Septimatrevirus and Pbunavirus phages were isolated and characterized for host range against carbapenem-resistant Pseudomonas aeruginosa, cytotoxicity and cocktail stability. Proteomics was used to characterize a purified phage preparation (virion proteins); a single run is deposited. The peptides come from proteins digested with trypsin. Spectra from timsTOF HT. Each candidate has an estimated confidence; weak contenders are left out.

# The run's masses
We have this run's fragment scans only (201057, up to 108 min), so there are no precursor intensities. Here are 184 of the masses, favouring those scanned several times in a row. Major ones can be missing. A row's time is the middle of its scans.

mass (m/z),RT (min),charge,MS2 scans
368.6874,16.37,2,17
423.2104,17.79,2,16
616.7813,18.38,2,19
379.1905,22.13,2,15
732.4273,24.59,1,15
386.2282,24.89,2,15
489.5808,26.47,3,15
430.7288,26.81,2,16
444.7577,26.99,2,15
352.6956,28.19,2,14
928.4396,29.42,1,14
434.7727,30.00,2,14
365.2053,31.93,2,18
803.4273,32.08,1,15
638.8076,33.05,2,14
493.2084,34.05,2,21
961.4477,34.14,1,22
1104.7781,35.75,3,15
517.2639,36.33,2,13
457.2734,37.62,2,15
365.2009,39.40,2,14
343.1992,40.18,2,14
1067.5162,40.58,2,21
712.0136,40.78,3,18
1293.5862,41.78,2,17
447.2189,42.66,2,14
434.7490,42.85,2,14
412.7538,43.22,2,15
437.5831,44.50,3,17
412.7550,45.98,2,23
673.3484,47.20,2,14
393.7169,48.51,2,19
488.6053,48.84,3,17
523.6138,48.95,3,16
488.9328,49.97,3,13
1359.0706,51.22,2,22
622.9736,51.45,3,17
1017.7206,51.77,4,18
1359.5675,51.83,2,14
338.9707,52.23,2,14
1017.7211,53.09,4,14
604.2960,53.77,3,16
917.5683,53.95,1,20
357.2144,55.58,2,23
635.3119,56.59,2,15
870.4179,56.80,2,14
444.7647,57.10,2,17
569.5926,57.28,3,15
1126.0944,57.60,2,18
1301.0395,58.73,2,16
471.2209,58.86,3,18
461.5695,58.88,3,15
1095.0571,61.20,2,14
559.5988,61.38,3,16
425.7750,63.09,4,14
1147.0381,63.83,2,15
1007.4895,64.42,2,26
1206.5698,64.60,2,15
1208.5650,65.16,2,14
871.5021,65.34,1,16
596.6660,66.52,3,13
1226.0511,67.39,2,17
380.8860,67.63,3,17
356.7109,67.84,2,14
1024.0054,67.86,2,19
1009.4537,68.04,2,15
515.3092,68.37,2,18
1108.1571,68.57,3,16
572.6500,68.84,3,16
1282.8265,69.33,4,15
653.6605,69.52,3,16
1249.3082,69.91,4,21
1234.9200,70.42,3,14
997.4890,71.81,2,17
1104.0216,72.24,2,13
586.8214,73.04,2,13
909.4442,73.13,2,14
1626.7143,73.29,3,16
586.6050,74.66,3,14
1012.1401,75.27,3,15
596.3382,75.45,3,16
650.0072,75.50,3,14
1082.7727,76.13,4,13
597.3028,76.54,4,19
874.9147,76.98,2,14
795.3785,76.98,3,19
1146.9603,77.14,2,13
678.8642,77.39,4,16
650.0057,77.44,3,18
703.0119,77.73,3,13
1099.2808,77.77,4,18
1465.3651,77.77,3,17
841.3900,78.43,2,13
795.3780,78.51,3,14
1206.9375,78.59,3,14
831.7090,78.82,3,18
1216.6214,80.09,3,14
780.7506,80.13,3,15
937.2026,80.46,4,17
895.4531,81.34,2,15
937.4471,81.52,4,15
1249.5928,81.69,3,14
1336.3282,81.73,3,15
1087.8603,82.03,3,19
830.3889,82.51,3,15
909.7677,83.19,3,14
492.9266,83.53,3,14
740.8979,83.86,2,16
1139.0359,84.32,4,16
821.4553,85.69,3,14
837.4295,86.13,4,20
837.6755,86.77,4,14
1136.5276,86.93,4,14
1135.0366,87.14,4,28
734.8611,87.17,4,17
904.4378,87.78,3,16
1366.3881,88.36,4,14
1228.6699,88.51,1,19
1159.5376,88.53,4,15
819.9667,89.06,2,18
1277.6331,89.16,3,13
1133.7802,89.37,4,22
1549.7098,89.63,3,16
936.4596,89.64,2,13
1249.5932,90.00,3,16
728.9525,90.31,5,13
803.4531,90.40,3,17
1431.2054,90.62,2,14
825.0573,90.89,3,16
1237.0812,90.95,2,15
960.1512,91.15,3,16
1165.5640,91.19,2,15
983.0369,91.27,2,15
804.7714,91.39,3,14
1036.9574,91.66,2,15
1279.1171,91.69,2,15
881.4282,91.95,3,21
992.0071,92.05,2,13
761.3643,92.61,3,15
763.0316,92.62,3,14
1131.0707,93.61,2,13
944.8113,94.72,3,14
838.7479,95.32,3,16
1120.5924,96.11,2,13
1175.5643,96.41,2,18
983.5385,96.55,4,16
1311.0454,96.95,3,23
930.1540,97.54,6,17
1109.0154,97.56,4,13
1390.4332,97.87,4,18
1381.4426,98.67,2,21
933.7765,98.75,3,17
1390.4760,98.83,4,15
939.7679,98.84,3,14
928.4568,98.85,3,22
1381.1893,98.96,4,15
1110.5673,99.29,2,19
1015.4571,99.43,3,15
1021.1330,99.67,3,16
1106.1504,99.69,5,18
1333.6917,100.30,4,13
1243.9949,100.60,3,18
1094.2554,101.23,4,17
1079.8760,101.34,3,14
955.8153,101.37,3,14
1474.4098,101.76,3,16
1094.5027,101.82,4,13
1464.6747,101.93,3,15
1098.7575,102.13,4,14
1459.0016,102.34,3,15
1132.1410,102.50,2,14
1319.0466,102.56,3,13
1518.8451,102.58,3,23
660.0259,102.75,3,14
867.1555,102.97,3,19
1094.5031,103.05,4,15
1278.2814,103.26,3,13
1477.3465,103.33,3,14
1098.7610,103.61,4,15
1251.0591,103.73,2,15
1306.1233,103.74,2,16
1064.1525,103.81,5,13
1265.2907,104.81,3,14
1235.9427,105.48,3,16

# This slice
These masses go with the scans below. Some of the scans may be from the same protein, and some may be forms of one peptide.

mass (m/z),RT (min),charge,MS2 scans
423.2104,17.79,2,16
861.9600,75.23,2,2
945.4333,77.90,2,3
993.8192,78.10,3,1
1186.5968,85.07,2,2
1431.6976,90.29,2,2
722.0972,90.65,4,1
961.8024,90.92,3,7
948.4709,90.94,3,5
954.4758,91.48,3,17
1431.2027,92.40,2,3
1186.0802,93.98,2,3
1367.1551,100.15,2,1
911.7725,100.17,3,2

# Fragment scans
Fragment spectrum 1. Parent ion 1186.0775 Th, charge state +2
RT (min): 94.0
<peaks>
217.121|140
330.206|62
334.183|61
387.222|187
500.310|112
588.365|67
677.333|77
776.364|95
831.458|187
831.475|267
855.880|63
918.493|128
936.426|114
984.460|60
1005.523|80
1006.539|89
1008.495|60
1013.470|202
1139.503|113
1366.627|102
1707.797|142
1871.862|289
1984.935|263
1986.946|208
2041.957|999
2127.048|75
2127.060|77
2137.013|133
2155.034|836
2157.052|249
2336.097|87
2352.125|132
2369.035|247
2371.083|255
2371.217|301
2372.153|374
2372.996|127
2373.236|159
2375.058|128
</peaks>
Marked peaks:
217.121,y2 +PT
330.206,y3 +L
387.222,y4 +G
500.310,y5 +I
831.458,y8 +PAY
918.493,y9 +S
1005.523,y10 +S
776.364,b8
1139.503,b11 +DTF
1366.627,b13 +NL
1871.862,b18
1984.935,b19 +I
2041.957,b20 +G
2155.034,b21 +L
2137.013,b21-H2O
2127.048,a21
Best hit: FAVGDGTQDTFNLSSPAYIGLPT
P(correct): 90%
Competing matches: none
From: a variant or close relative of Uncharacterized protein (A0A6M4B741, Pseudomonas phage Epa15)

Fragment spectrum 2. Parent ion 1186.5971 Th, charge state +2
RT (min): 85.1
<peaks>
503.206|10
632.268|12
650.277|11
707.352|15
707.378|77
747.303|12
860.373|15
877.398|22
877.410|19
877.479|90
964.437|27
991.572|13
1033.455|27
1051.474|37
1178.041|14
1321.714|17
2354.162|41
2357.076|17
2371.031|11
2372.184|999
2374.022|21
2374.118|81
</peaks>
Marked peaks:
707.378,y7
877.479,y9 +GL
1321.714,y13
503.206,b5
650.277,b6 +F
877.410,b8 +NL
964.437,b9 +S
1051.474,b10 +S
632.268,b6-H2O
747.303,b7-NH3
860.373,b8-NH3
1033.455,b10-H2O
2372.184,precursor
Best hit: GTQDTFNLSSPAYIGLPTSGAFK
P(correct): 90%
Competing matches: none
From: a variant or close relative of Uncharacterized protein (A0A6M4B741, Pseudomonas phage Epa15)

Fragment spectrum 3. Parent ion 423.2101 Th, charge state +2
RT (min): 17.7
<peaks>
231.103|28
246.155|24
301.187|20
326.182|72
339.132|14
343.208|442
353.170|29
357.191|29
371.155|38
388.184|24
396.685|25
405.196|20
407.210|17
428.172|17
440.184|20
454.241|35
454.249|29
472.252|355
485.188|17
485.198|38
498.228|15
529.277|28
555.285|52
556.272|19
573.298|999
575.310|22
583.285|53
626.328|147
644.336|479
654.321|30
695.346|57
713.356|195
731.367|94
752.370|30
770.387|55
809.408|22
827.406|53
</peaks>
Marked peaks:
246.155,y2 +AR
343.208,y3 +P
472.252,y4 +E
573.298,y5 +T
644.336,y6 +A
731.367,y7 +S
326.182,y3-NH3
454.241,y4-H2O
555.285,y5-H2O
556.272,y5-NH3
626.328,y6-H2O
713.356,y7-H2O
485.198,b6-H2O
Best hit: GGSATEPAR
P(correct): 99%
Competing matches: none
From: a variant or close relative of Uncharacterized protein (A0A6M4B741, Pseudomonas phage Epa15)

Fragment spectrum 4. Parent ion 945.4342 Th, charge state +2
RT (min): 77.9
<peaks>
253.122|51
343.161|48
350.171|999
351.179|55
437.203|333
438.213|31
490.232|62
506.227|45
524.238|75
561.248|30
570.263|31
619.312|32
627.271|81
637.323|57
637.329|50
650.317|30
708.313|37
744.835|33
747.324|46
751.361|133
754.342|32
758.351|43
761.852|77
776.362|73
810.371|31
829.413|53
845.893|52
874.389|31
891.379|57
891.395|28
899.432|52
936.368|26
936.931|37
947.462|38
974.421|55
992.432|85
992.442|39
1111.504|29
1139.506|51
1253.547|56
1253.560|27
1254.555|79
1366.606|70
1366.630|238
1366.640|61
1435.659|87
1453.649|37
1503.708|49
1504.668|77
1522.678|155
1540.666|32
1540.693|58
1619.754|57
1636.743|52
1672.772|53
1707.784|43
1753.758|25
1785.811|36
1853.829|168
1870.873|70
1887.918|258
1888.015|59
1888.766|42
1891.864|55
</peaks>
Compared with scan 1, this peptide measures about 481.29 Da lighter. Recurring here: scan 1's b8, b11 and b13. Shifted by that mass: that scan's y8 to 350.171 (y3 here), y9 to 437.203 (y4 here), y10 to 524.238 (y5 here).
Marked peaks:
253.122,y2 +AY
350.171,y3 +P
437.203,y4 +S
524.238,y5 +S
637.323,y6 +L
751.361,y7 +N
490.232,b5
776.362,b8 +GTQ
891.379,b9 +D
992.432,b10 +T
1139.506,b11 +F
1253.547,b12 +N
1366.630,b13 +L
1453.649,b14 +S
1540.693,b15 +S
506.227,y5-H2O
619.312,y6-H2O
758.351,b8-H2O
974.421,b10-H2O
1435.659,b14-H2O
1522.678,b15-H2O
1619.754,b16-H2O
1111.504,a11
936.931,precursor-NH3^2
343.161,internal AVGD
1254.555,b12 13C
Best hit: FAVGDGTQDTFNLSSPAY
P(correct): 99%
Competing matches: none
From: a variant or close relative of Uncharacterized protein (A0A6M4B741, Pseudomonas phage Epa15)

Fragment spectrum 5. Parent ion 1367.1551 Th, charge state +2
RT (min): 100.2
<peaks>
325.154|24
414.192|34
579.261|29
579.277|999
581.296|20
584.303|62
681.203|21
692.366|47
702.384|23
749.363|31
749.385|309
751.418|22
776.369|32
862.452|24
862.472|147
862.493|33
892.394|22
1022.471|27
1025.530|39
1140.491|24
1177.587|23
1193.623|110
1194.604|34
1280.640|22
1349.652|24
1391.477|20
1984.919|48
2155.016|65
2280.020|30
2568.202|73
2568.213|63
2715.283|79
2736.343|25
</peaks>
Against scan 1, this peptide measures about 362.16 Da heavier. The peaks in common include scan 1's b8, b19 and b21. Moved by the same mass: that scan's y2 to 579.277 (y6 here), y3 to 692.366 (y7 here), y4 to 749.385 (y8 here), y5 to 862.472 (y9 here), y8 to 1193.623 (y12 here).
Marked peaks:
579.277,y6
692.366,y7 +L
749.385,y8 +G
862.472,y9 +I
1025.530,y10 +Y
1193.623,y12 +PA
1280.640,y13 +S
776.369,b8
1984.919,b19
2155.016,b21 +GL
2568.213,b26
1349.652,y14-H2O
Best hit: FAVGDGTQDTFNLSSPAYIGLPTSGAF
P(correct): 90%
Competing matches: none
From: a variant or close relative of Uncharacterized protein (A0A6M4B741, Pseudomonas phage Epa15)

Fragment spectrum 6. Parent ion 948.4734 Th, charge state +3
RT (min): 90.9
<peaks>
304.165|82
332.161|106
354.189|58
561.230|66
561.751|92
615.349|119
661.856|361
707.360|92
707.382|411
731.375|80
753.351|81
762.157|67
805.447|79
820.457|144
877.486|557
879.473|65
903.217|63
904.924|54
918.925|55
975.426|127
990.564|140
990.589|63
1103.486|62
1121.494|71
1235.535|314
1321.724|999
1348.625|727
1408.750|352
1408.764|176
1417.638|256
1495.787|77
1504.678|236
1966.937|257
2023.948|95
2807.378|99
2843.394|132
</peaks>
Marked peaks:
707.382,y7
354.189,y7^2
820.457,y8 +L
877.486,y9 +G
990.564,y10 +I
1321.724,y13 +PAY
1408.750,y14 +S
1495.787,y15 +S
1121.494,b11
1235.535,b12 +N
1348.625,b13 +L
1966.937,b19
2023.948,b20 +G
1103.486,b11-H2O
1417.638,b14-H2O
1504.678,b15-H2O
2843.394,precursor
332.161,internal PAY
615.349,internal PAYIGL
Best hit: FAVGDGT(-18.01)QDTFNLSSPAYIGLPTSGAFK
P(correct): 10%
Competing matches: FAVGDGTQDT(-18.01)FNLSSPAYIGLPTSGAFK (10%); FAVGD(-18.01)GTQDTFNLSSPAYIGLPTSGAFK (10%); FAVGDGTQD(-18.01)TFNLSSPAYIGLPTSGAFK (10%)
From: a variant or close relative of Uncharacterized protein (A0A6M4B741, Pseudomonas phage Epa15), if the peptide is right

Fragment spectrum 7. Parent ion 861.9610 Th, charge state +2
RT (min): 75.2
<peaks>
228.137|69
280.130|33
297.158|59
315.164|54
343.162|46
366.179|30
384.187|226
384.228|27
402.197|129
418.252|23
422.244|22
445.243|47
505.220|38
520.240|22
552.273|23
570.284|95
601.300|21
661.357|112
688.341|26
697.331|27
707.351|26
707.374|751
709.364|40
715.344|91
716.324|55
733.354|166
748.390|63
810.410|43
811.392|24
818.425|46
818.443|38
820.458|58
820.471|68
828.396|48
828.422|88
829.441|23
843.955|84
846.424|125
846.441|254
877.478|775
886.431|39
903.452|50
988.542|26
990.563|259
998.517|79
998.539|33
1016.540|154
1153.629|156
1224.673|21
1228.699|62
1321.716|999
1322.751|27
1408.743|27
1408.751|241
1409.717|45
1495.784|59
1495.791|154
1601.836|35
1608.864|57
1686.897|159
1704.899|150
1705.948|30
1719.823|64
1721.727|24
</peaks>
Compared with scan 2, the neutral mass is about 649.27 Da lighter. The peaks in common include that scan's y7, y9 and y13. Shifted by that mass: scan 2's b8 to 228.137 (b2 here), b9 to 315.164 (b3 here), b10 to 402.197 (b4 here).
Marked peaks:
422.244,y4
707.374,y7 +PTS
820.458,y8 +L
877.478,y9 +G
990.563,y10 +I
1153.629,y11 +Y
1224.673,y12 +A
1321.716,y13 +P
661.357,y13^2
1408.743,y14 +S
1495.784,y15 +S
748.390,y15^2
1608.864,y16 +L
228.137,b2 +NL
315.164,b3 +S
402.197,b4 +S
570.284,b6 +PA
733.354,b7 +Y
846.441,b8 +I
903.452,b9 +G
1016.540,b10 +L
297.158,b3-H2O
384.187,b4-H2O
552.273,b6-H2O
715.344,b7-H2O
716.324,b7-NH3
828.422,b8-H2O
886.431,b9-NH3
998.539,b10-H2O
818.443,a8
988.542,a10
343.162,internal SSPA
445.243,internal PAYI
Best hit: NLSSPAYIGLPTSGAFK
P(correct): 99%
Competing matches: none
From: a variant or close relative of Uncharacterized protein (A0A6M4B741, Pseudomonas phage Epa15)

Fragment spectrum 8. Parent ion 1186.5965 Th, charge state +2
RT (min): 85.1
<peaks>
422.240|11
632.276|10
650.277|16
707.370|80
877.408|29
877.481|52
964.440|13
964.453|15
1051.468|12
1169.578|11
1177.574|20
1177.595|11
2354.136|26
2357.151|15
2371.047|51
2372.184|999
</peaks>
The same precursor as scan 2 and at about the same time. Shared peaks include that scan's b6, b8, b9, b10, y7 and y9.
Marked peaks:
422.240,y4
707.370,y7 +PTS
877.481,y9 +GL
650.277,b6
877.408,b8 +NL
964.440,b9 +S
1051.468,b10 +S
632.276,b6-H2O
1177.595,precursor-H2O^2
2372.184,precursor
Best hit: GTQDTFNLSSPAYIGLPTSGAFK
P(correct): 90%
Competing matches: none
From: a variant or close relative of Uncharacterized protein (A0A6M4B741, Pseudomonas phage Epa15)

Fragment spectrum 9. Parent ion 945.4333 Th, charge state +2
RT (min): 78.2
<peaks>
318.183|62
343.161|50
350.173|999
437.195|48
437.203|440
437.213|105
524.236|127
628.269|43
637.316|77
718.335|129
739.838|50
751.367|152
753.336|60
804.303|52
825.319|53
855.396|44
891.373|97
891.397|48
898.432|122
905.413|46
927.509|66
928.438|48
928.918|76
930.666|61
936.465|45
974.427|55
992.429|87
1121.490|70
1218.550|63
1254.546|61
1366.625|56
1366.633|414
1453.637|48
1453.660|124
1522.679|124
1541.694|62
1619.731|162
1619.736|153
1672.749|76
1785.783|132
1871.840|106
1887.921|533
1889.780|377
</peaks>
Same precursor as scan 4 and at about the same time. The peaks in common include scan 4's b10, b13, b14, y3, y4, y5, y6 and y7.
Marked peaks:
350.173,y3 +PAY
437.203,y4 +S
524.236,y5 +S
637.316,y6 +L
751.367,y7 +N
898.432,y8 +F
318.183,b3 +FAV
891.373,b9
992.429,b10 +T
1366.625,b13 +FNL
1453.660,b14 +S
974.427,b10-H2O
1121.490,b11-H2O
1522.679,b15-H2O
1619.731,b16-H2O
343.161,internal AVGD
Best hit: FAVGDGTQDTFNLSSPAY
P(correct): 90%
Competing matches: none
From: a variant or close relative of Uncharacterized protein (A0A6M4B741, Pseudomonas phage Epa15)

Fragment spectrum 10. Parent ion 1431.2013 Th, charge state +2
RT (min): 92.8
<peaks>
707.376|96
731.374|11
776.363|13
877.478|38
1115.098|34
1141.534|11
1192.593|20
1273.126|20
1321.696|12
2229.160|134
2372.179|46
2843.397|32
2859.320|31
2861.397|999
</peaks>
Relative to scan 5, the neutral mass is about 128.09 Da heavier. Shared peaks include scan 5's b8. Shifted by that mass: that scan's y6 to 707.376 (y7 here), y8 to 877.478 (y9 here), y12 to 1321.696 (y13 here).
Marked peaks:
707.376,y7
877.478,y9 +GL
1321.696,y13
2372.179,y23
776.363,b8
2861.397,precursor
Best hit: FAVGDGTQDTFNLSSPAYIGLPTSGAFK
P(correct): 60%
Competing matches: none
From: a variant or close relative of Uncharacterized protein (A0A6M4B741, Pseudomonas phage Epa15), if the peptide is right

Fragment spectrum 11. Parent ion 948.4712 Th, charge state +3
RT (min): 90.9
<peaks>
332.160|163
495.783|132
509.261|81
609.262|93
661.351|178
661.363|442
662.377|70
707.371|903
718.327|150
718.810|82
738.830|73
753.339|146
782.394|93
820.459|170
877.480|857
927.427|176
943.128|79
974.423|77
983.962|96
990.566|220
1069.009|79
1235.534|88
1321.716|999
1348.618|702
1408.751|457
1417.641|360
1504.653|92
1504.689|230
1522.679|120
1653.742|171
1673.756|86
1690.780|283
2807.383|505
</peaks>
Marked peaks:
707.371,y7
820.459,y8 +L
877.480,y9 +G
990.566,y10 +I
495.783,y10^2
1321.716,y13 +PAY
661.363,y13^2
1408.751,y14 +S
974.423,b10
1235.534,b12 +FN
1348.618,b13 +L
1522.679,b15 +SS
1690.780,b17 +PA
1417.641,b14-H2O
1673.756,b17-NH3
332.160,internal PAY
Best hit: FAVGDGT(-18.01)QDTFNLSSPAYIGLPTSGAFK
P(correct): 10%
Competing matches: FAVGDGTQDT(-18.01)FNLSSPAYIGLPTSGAFK (10%); FAVGD(-18.01)GTQDTFNLSSPAYIGLPTSGAFK (10%); FAVGDGTQD(-18.01)TFNLSSPAYIGLPTSGAFK (10%)
From: a variant or close relative of Uncharacterized protein (A0A6M4B741, Pseudomonas phage Epa15), if the peptide is right

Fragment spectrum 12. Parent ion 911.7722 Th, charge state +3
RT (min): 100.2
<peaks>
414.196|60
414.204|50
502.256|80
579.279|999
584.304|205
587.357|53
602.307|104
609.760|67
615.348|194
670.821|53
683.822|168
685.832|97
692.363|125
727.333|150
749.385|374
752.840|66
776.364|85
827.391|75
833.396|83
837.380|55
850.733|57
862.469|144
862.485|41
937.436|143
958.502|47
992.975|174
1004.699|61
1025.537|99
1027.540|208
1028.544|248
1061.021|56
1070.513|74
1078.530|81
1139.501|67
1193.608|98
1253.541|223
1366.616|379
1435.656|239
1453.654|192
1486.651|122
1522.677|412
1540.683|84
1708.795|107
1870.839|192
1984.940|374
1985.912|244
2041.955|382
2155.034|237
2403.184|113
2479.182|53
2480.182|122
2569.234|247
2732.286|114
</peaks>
The same neutral mass as scan 5, at another charge and at about the same time. The peaks in common include that scan's b19, b21, y6, y7, y8, y9, y10 and y12.
Marked peaks:
579.279,y6
692.363,y7 +L
749.385,y8 +G
862.469,y9 +I
1025.537,y10 +Y
1193.608,y12 +PA
776.364,b8
1139.501,b11 +DTF
1253.541,b12 +N
1366.616,b13 +L
1453.654,b14 +S
1540.683,b15 +S
1708.795,b17 +PA
1984.940,b19 +YI
2041.955,b20 +G
2155.034,b21 +L
2569.234,y26-NH3
1435.656,b14-H2O
1522.677,b15-H2O
2479.182,b25-H2O
2480.182,b25-NH3
414.196,internal PTSGA
615.348,internal PAYIGL
Best hit: FAVGDGTQDTFNLSSPAYIGLPTSGAF
P(correct): 90%
Competing matches: none
From: a variant or close relative of Uncharacterized protein (A0A6M4B741, Pseudomonas phage Epa15)

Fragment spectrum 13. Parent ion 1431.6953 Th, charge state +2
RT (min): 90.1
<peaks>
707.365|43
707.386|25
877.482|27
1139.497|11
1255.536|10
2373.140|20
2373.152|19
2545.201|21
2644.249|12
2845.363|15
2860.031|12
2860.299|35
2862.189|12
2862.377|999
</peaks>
Marked peaks:
707.365,y7
877.482,y9 +GL
2373.152,y23
2545.201,y25 +GD
2644.249,y26 +V
1139.497,b11
2862.377,precursor
Best hit: FAVGDGTQDTFN(+0.98)LSSPAYIGLPTSGAFK
P(correct): 50%
Competing matches: none
From: a variant or close relative of Uncharacterized protein (A0A6M4B741, Pseudomonas phage Epa15), if the peptide is right

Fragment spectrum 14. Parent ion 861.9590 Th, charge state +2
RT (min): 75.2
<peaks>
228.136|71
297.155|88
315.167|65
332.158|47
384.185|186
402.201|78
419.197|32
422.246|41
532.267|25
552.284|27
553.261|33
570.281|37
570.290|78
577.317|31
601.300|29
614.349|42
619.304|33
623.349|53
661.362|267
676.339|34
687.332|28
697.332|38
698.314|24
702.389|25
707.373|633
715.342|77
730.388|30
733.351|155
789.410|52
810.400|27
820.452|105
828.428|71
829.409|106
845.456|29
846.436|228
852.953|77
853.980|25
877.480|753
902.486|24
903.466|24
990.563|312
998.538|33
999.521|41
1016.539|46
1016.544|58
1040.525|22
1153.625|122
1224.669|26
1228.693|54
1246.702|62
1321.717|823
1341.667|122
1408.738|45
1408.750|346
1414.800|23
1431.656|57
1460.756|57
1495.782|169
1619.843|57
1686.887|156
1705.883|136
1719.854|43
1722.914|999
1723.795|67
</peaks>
The same precursor as scan 7 and at about the same time. The peaks in common include scan 7's y9, y10, y11, y12, y13, y13^2, y14 and y15.
Marked peaks:
707.373,y7
820.452,y8 +L
877.480,y9 +G
990.563,y10 +I
1153.625,y11 +Y
577.317,y11^2
1224.669,y12 +A
1321.717,y13 +P
661.362,y13^2
1408.750,y14 +S
1495.782,y15 +S
228.136,b2 +NL
315.167,b3 +S
402.201,b4 +S
570.290,b6 +PA
733.351,b7 +Y
846.436,b8 +I
903.466,b9 +G
1016.539,b10 +L
297.155,b3-H2O
384.185,b4-H2O
552.284,b6-H2O
553.261,b6-NH3
715.342,b7-H2O
828.428,b8-H2O
829.409,b8-NH3
998.538,b10-H2O
999.521,b10-NH3
1341.667,b14-NH3
852.953,precursor-H2O^2
1722.914,precursor
Best hit: NLSSPAYIGLPTSGAFK
P(correct): 99%
Competing matches: none
From: a variant or close relative of Uncharacterized protein (A0A6M4B741, Pseudomonas phage Epa15)

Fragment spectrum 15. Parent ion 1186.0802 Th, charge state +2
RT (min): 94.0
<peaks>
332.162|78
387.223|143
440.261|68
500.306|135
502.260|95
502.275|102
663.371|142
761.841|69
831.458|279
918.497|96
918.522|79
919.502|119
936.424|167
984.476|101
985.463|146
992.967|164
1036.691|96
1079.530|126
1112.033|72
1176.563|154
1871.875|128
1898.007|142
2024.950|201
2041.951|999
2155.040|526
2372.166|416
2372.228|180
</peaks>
The same precursor as scan 1 and at about the same time. Recurring here: that scan's b18, b20, b21, y4, y5, y8 and y9.
Marked peaks:
387.223,y4
500.306,y5 +I
663.371,y6 +Y
831.458,y8 +PA
918.497,y9 +S
1871.875,b18
2041.951,b20 +IG
2155.040,b21 +L
2024.950,b20-NH3
332.162,internal PAY
Best hit: FAVGDGTQDTFNLSSPAYIGLPT
P(correct): 90%
Competing matches: none
From: a variant or close relative of Uncharacterized protein (A0A6M4B741, Pseudomonas phage Epa15)

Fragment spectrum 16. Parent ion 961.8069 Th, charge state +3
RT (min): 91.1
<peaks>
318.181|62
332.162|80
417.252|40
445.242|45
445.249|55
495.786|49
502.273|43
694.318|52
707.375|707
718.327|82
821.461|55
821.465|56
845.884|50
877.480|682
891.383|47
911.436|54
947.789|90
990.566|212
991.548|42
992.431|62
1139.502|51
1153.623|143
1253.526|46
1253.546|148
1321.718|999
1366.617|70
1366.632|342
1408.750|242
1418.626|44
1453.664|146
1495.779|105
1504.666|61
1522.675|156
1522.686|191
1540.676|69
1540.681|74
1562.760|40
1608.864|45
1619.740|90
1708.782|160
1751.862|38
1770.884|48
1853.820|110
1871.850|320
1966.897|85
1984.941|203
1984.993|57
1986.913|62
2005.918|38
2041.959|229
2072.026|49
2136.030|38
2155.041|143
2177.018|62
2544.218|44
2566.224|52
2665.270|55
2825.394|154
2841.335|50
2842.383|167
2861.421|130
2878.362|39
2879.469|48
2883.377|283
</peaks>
Marked peaks: no assignments
Best hit: no confident match

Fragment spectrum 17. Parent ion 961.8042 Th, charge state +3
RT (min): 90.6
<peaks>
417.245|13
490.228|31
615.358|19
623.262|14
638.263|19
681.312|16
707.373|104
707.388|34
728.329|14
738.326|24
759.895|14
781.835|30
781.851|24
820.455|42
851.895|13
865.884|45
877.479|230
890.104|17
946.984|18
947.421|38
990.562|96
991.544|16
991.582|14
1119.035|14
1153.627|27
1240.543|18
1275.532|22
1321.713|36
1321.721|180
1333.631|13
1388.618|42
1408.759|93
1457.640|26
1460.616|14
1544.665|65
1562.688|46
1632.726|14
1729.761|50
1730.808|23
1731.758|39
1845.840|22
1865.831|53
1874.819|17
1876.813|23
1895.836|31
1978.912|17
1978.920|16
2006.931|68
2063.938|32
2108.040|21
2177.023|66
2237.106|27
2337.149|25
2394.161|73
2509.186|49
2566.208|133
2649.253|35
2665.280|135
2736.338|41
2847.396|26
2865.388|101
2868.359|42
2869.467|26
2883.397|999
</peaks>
Against scan 2, the neutral mass is about 511.21 Da heavier. The peaks in common include scan 2's y7, y9 and y13. Shifted by that mass: scan 2's b8 to 1388.618 (b13 here), b10 to 1562.688 (b15 here).
Marked peaks:
707.373,y7
820.455,y8 +L
877.479,y9 +G
990.562,y10 +I
1153.627,y11 +Y
1321.713,y13 +PA
1408.759,y14 +S
2108.040,y20
2337.149,y22 +TQ
2394.161,y23 +G
2509.186,y24 +D
2566.208,y25 +G
2665.280,y26 +V
2736.338,y27 +A
490.228,b5
1275.532,b12
1388.618,b13 +L
1562.688,b15 +SS
2006.931,b19
2063.938,b20 +G
2177.023,b21 +L
1457.640,b14-H2O
1544.665,b15-H2O
1876.813,b18-NH3
1978.920,a19
2883.397,precursor
Best hit: FAVGDGTQDTFNLSSPAYIGLPTSGAFK and a sodium ion in place of a proton (+21.982 Da), position not fixed by the fragments
P(correct): 90%
Competing matches: none
From: a variant or close relative of Uncharacterized protein (A0A6M4B741, Pseudomonas phage Epa15)

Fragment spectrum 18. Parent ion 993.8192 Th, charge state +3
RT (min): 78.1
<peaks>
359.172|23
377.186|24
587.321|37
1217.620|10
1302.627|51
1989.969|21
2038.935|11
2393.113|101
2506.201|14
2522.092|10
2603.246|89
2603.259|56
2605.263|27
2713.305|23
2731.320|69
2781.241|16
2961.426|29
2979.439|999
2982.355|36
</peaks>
Marked peaks:
2038.935,y18
2393.113,y22
2506.201,y23 +L
2603.246,y24 +P
2731.320,y25 +Q
377.186,b3 +FTQ
587.321,b5 +PL
2713.305,y25-H2O
359.172,b3-H2O
2979.439,precursor
Best hit: FTQPLPTGVEAYWTGDWK(+57.02)GGSATEPAR
P(correct): 30%
Competing matches: none
From: a variant or close relative of Uncharacterized protein (A0A6M4B741, Pseudomonas phage Epa15), if the peptide is right

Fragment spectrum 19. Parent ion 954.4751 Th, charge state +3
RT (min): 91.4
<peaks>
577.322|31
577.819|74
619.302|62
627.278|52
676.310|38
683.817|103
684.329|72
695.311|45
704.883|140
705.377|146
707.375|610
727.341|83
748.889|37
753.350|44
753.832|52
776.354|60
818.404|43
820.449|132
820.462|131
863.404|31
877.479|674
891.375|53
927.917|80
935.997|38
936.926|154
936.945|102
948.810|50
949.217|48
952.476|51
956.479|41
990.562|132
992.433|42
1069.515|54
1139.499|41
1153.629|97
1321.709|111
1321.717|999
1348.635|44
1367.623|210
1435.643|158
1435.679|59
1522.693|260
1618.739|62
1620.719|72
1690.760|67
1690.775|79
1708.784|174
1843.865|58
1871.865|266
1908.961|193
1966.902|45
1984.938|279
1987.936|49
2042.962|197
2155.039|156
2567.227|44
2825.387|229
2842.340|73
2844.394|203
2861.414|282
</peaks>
Compared with scan 17, the neutral mass is about 21.99 Da lighter. The peaks in common include scan 17's y7, y8, y9, y10, y11 and y13. Shifted by that mass: that scan's b19 to 1984.938, b21 to 2155.039.
Marked peaks:
707.375,y7
820.462,y8 +L
877.479,y9 +G
990.562,y10 +I
1153.629,y11 +Y
577.322,y11^2
1321.717,y13 +PA
704.883,y14^2 +S
776.354,b8
891.375,b9 +D
992.433,b10 +T
1139.499,b11 +F
1708.784,b17
1871.865,b18 +Y
1984.938,b19 +I
2155.039,b21 +GL
1348.635,b13-H2O
1435.643,b14-H2O
1522.693,b15-H2O
1620.719,b16-NH3
1690.775,b17-H2O
1966.902,b19-H2O
1843.865,a18
948.810,precursor-NH3^3
2861.414,precursor
Best hit: FAVGDGTQDTFNLSSPAYIGLPTSGAFK
P(correct): 90%
Competing matches: none
From: a variant or close relative of Uncharacterized protein (A0A6M4B741, Pseudomonas phage Epa15)

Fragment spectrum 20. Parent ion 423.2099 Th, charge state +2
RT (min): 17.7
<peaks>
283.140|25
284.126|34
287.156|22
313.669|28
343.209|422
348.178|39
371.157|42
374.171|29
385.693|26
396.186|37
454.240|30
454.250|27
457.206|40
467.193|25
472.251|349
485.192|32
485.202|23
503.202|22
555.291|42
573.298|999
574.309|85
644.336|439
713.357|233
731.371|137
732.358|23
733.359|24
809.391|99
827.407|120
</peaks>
The same precursor as scan 3 and at about the same time. Recurring here: scan 3's y3, y4, y5, y6 and y7.
Marked peaks:
343.209,y3 +PAR
472.251,y4 +E
573.298,y5 +T
287.156,y5^2
644.336,y6 +A
731.371,y7 +S
374.171,b5
503.202,b6 +E
454.240,y4-H2O
555.291,y5-H2O
313.669,y6-H2O^2
713.357,y7-H2O
385.693,y8-H2O^2
485.202,b6-H2O
Best hit: GGSATEPAR
P(correct): 99%
Competing matches: none
From: a variant or close relative of Uncharacterized protein (A0A6M4B741, Pseudomonas phage Epa15)

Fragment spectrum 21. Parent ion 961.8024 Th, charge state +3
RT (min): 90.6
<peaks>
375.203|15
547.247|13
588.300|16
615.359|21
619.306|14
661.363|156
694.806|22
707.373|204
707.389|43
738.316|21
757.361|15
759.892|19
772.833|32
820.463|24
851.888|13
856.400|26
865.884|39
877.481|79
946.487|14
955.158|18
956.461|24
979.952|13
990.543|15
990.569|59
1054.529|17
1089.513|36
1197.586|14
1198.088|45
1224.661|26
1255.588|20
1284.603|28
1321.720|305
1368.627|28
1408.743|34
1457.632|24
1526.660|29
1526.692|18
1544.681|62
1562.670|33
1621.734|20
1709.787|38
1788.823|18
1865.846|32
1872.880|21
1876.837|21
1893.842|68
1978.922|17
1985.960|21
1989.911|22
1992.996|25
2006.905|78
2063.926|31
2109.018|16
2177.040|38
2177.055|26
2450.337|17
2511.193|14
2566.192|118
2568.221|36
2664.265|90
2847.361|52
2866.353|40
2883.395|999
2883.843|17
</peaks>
The same neutral mass and time as scan 17, whose b21, y7, y8, y9, y10, y13, y14 and y25 are here too. So this is probably the same peptide, though this scan can't settle it alone.
Marked peaks: no assignments
Best hit: unassigned

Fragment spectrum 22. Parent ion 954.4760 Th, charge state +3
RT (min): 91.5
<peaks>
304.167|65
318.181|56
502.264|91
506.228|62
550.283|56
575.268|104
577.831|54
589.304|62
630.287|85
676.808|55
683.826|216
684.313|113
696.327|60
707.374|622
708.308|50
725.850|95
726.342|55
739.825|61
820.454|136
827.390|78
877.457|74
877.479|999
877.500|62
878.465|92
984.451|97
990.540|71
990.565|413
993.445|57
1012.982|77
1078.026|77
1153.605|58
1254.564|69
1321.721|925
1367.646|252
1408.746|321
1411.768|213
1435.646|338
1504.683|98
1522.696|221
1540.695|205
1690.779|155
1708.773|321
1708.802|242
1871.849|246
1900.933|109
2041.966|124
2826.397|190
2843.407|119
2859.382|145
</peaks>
Same precursor as scan 19 and at about the same time. Shared peaks include that scan's b17, b18, y7, y8, y9, y10 and y13.
Marked peaks:
707.374,y7
820.454,y8 +L
877.479,y9 +G
990.565,y10 +I
1321.721,y13 +PAY
1408.746,y14 +S
318.181,b3 +FAV
1540.695,b15
1708.773,b17 +PA
1871.849,b18 +Y
2041.966,b20 +IG
630.287,b7-H2O
1435.646,b14-H2O
1522.696,b15-H2O
1690.779,b17-H2O
502.264,internal PAYIG
Best hit: FAVGDGTQDTFNLSSPAYIGLPTSGAFK
P(correct): 90%
Competing matches: none
From: a variant or close relative of Uncharacterized protein (A0A6M4B741, Pseudomonas phage Epa15)

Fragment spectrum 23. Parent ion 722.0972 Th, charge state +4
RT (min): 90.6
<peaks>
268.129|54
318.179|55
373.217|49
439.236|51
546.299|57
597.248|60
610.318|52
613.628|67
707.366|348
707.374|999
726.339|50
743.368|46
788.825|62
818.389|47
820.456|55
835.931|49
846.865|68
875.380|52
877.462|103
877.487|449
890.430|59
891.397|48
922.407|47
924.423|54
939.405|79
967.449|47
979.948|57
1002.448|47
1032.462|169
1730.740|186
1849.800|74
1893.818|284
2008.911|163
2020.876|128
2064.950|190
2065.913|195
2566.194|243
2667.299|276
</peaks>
Marked peaks:
610.318,y6
707.374,y7 +P
820.456,y8 +L
877.487,y9 +G
439.236,y9^2
2667.299,y26
318.179,b3 +FAV
2008.911,b19
2065.913,b20 +G
Best hit: FAVGDGTQDTFNLSSPAYIGLPTSGAFK and an aluminium ion in place of three protons (+23.958 Da), position not fixed by the fragments
P(correct): 40%
Competing matches: none
From: a variant or close relative of Uncharacterized protein (A0A6M4B741, Pseudomonas phage Epa15), if the peptide is right

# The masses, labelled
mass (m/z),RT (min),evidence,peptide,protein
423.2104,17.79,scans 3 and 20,GGSATEPAR,a variant or close relative of Uncharacterized protein (A0A6M4B741)
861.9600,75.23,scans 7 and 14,NLSSPAYIGLPTSGAFK,a variant or close relative of Uncharacterized protein (A0A6M4B741)
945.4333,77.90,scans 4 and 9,FAVGDGTQDTFNLSSPAY,a variant or close relative of Uncharacterized protein (A0A6M4B741)
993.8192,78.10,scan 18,FTQPLPTGVEAYWTGDWK(+57.02)GGSATEPAR (only a guess),"a variant or close relative of Uncharacterized protein (A0A6M4B741), if the peptide is right"
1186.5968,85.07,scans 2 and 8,GTQDTFNLSSPAYIGLPTSGAFK,a variant or close relative of Uncharacterized protein (A0A6M4B741)
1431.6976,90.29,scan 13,FAVGDGTQDTFN(+0.98)LSSPAYIGLPTSGAFK (uncertain),"a variant or close relative of Uncharacterized protein (A0A6M4B741), if the peptide is right"
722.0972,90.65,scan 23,"FAVGDGTQDTFNLSSPAYIGLPTSGAFK, carrying an aluminium ion in place of three protons (+23.958 Da) at an undetermined site (only a guess)","a variant or close relative of Uncharacterized protein (A0A6M4B741), if the peptide is right"
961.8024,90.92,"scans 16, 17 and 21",FAVGDGTQDTFNLSSPAYIGLPTSGAFK with a sodium ion in place of a proton (+21.982 Da) (unlocalised),a variant or close relative of Uncharacterized protein (A0A6M4B741)
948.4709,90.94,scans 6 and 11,FAVGDGT(-18.01)QDTFNLSSPAYIGLPTSGAFK (only a guess),"a variant or close relative of Uncharacterized protein (A0A6M4B741), if the peptide is right"
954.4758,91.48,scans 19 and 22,FAVGDGTQDTFNLSSPAYIGLPTSGAFK,a variant or close relative of Uncharacterized protein (A0A6M4B741)
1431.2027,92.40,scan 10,FAVGDGTQDTFNLSSPAYIGLPTSGAFK (uncertain),"a variant or close relative of Uncharacterized protein (A0A6M4B741), if the peptide is right"
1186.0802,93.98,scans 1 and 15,FAVGDGTQDTFNLSSPAYIGLPT,a variant or close relative of Uncharacterized protein (A0A6M4B741)
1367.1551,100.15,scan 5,FAVGDGTQDTFNLSSPAYIGLPTSGAF,a variant or close relative of Uncharacterized protein (A0A6M4B741)
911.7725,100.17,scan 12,FAVGDGTQDTFNLSSPAYIGLPTSGAF,a variant or close relative of Uncharacterized protein (A0A6M4B741)

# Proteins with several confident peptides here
- Scans 1, 2, 3, 4, 5, 7, 8, 9, 12, 14, 15, 17, 19, 20 and 22: 7 peptides of Uncharacterized protein (A0A6M4B741, Pseudomonas phage Epa15) or of its close relatives. Scans 6, 10, 11, 13, 18 and 23 may belong here too.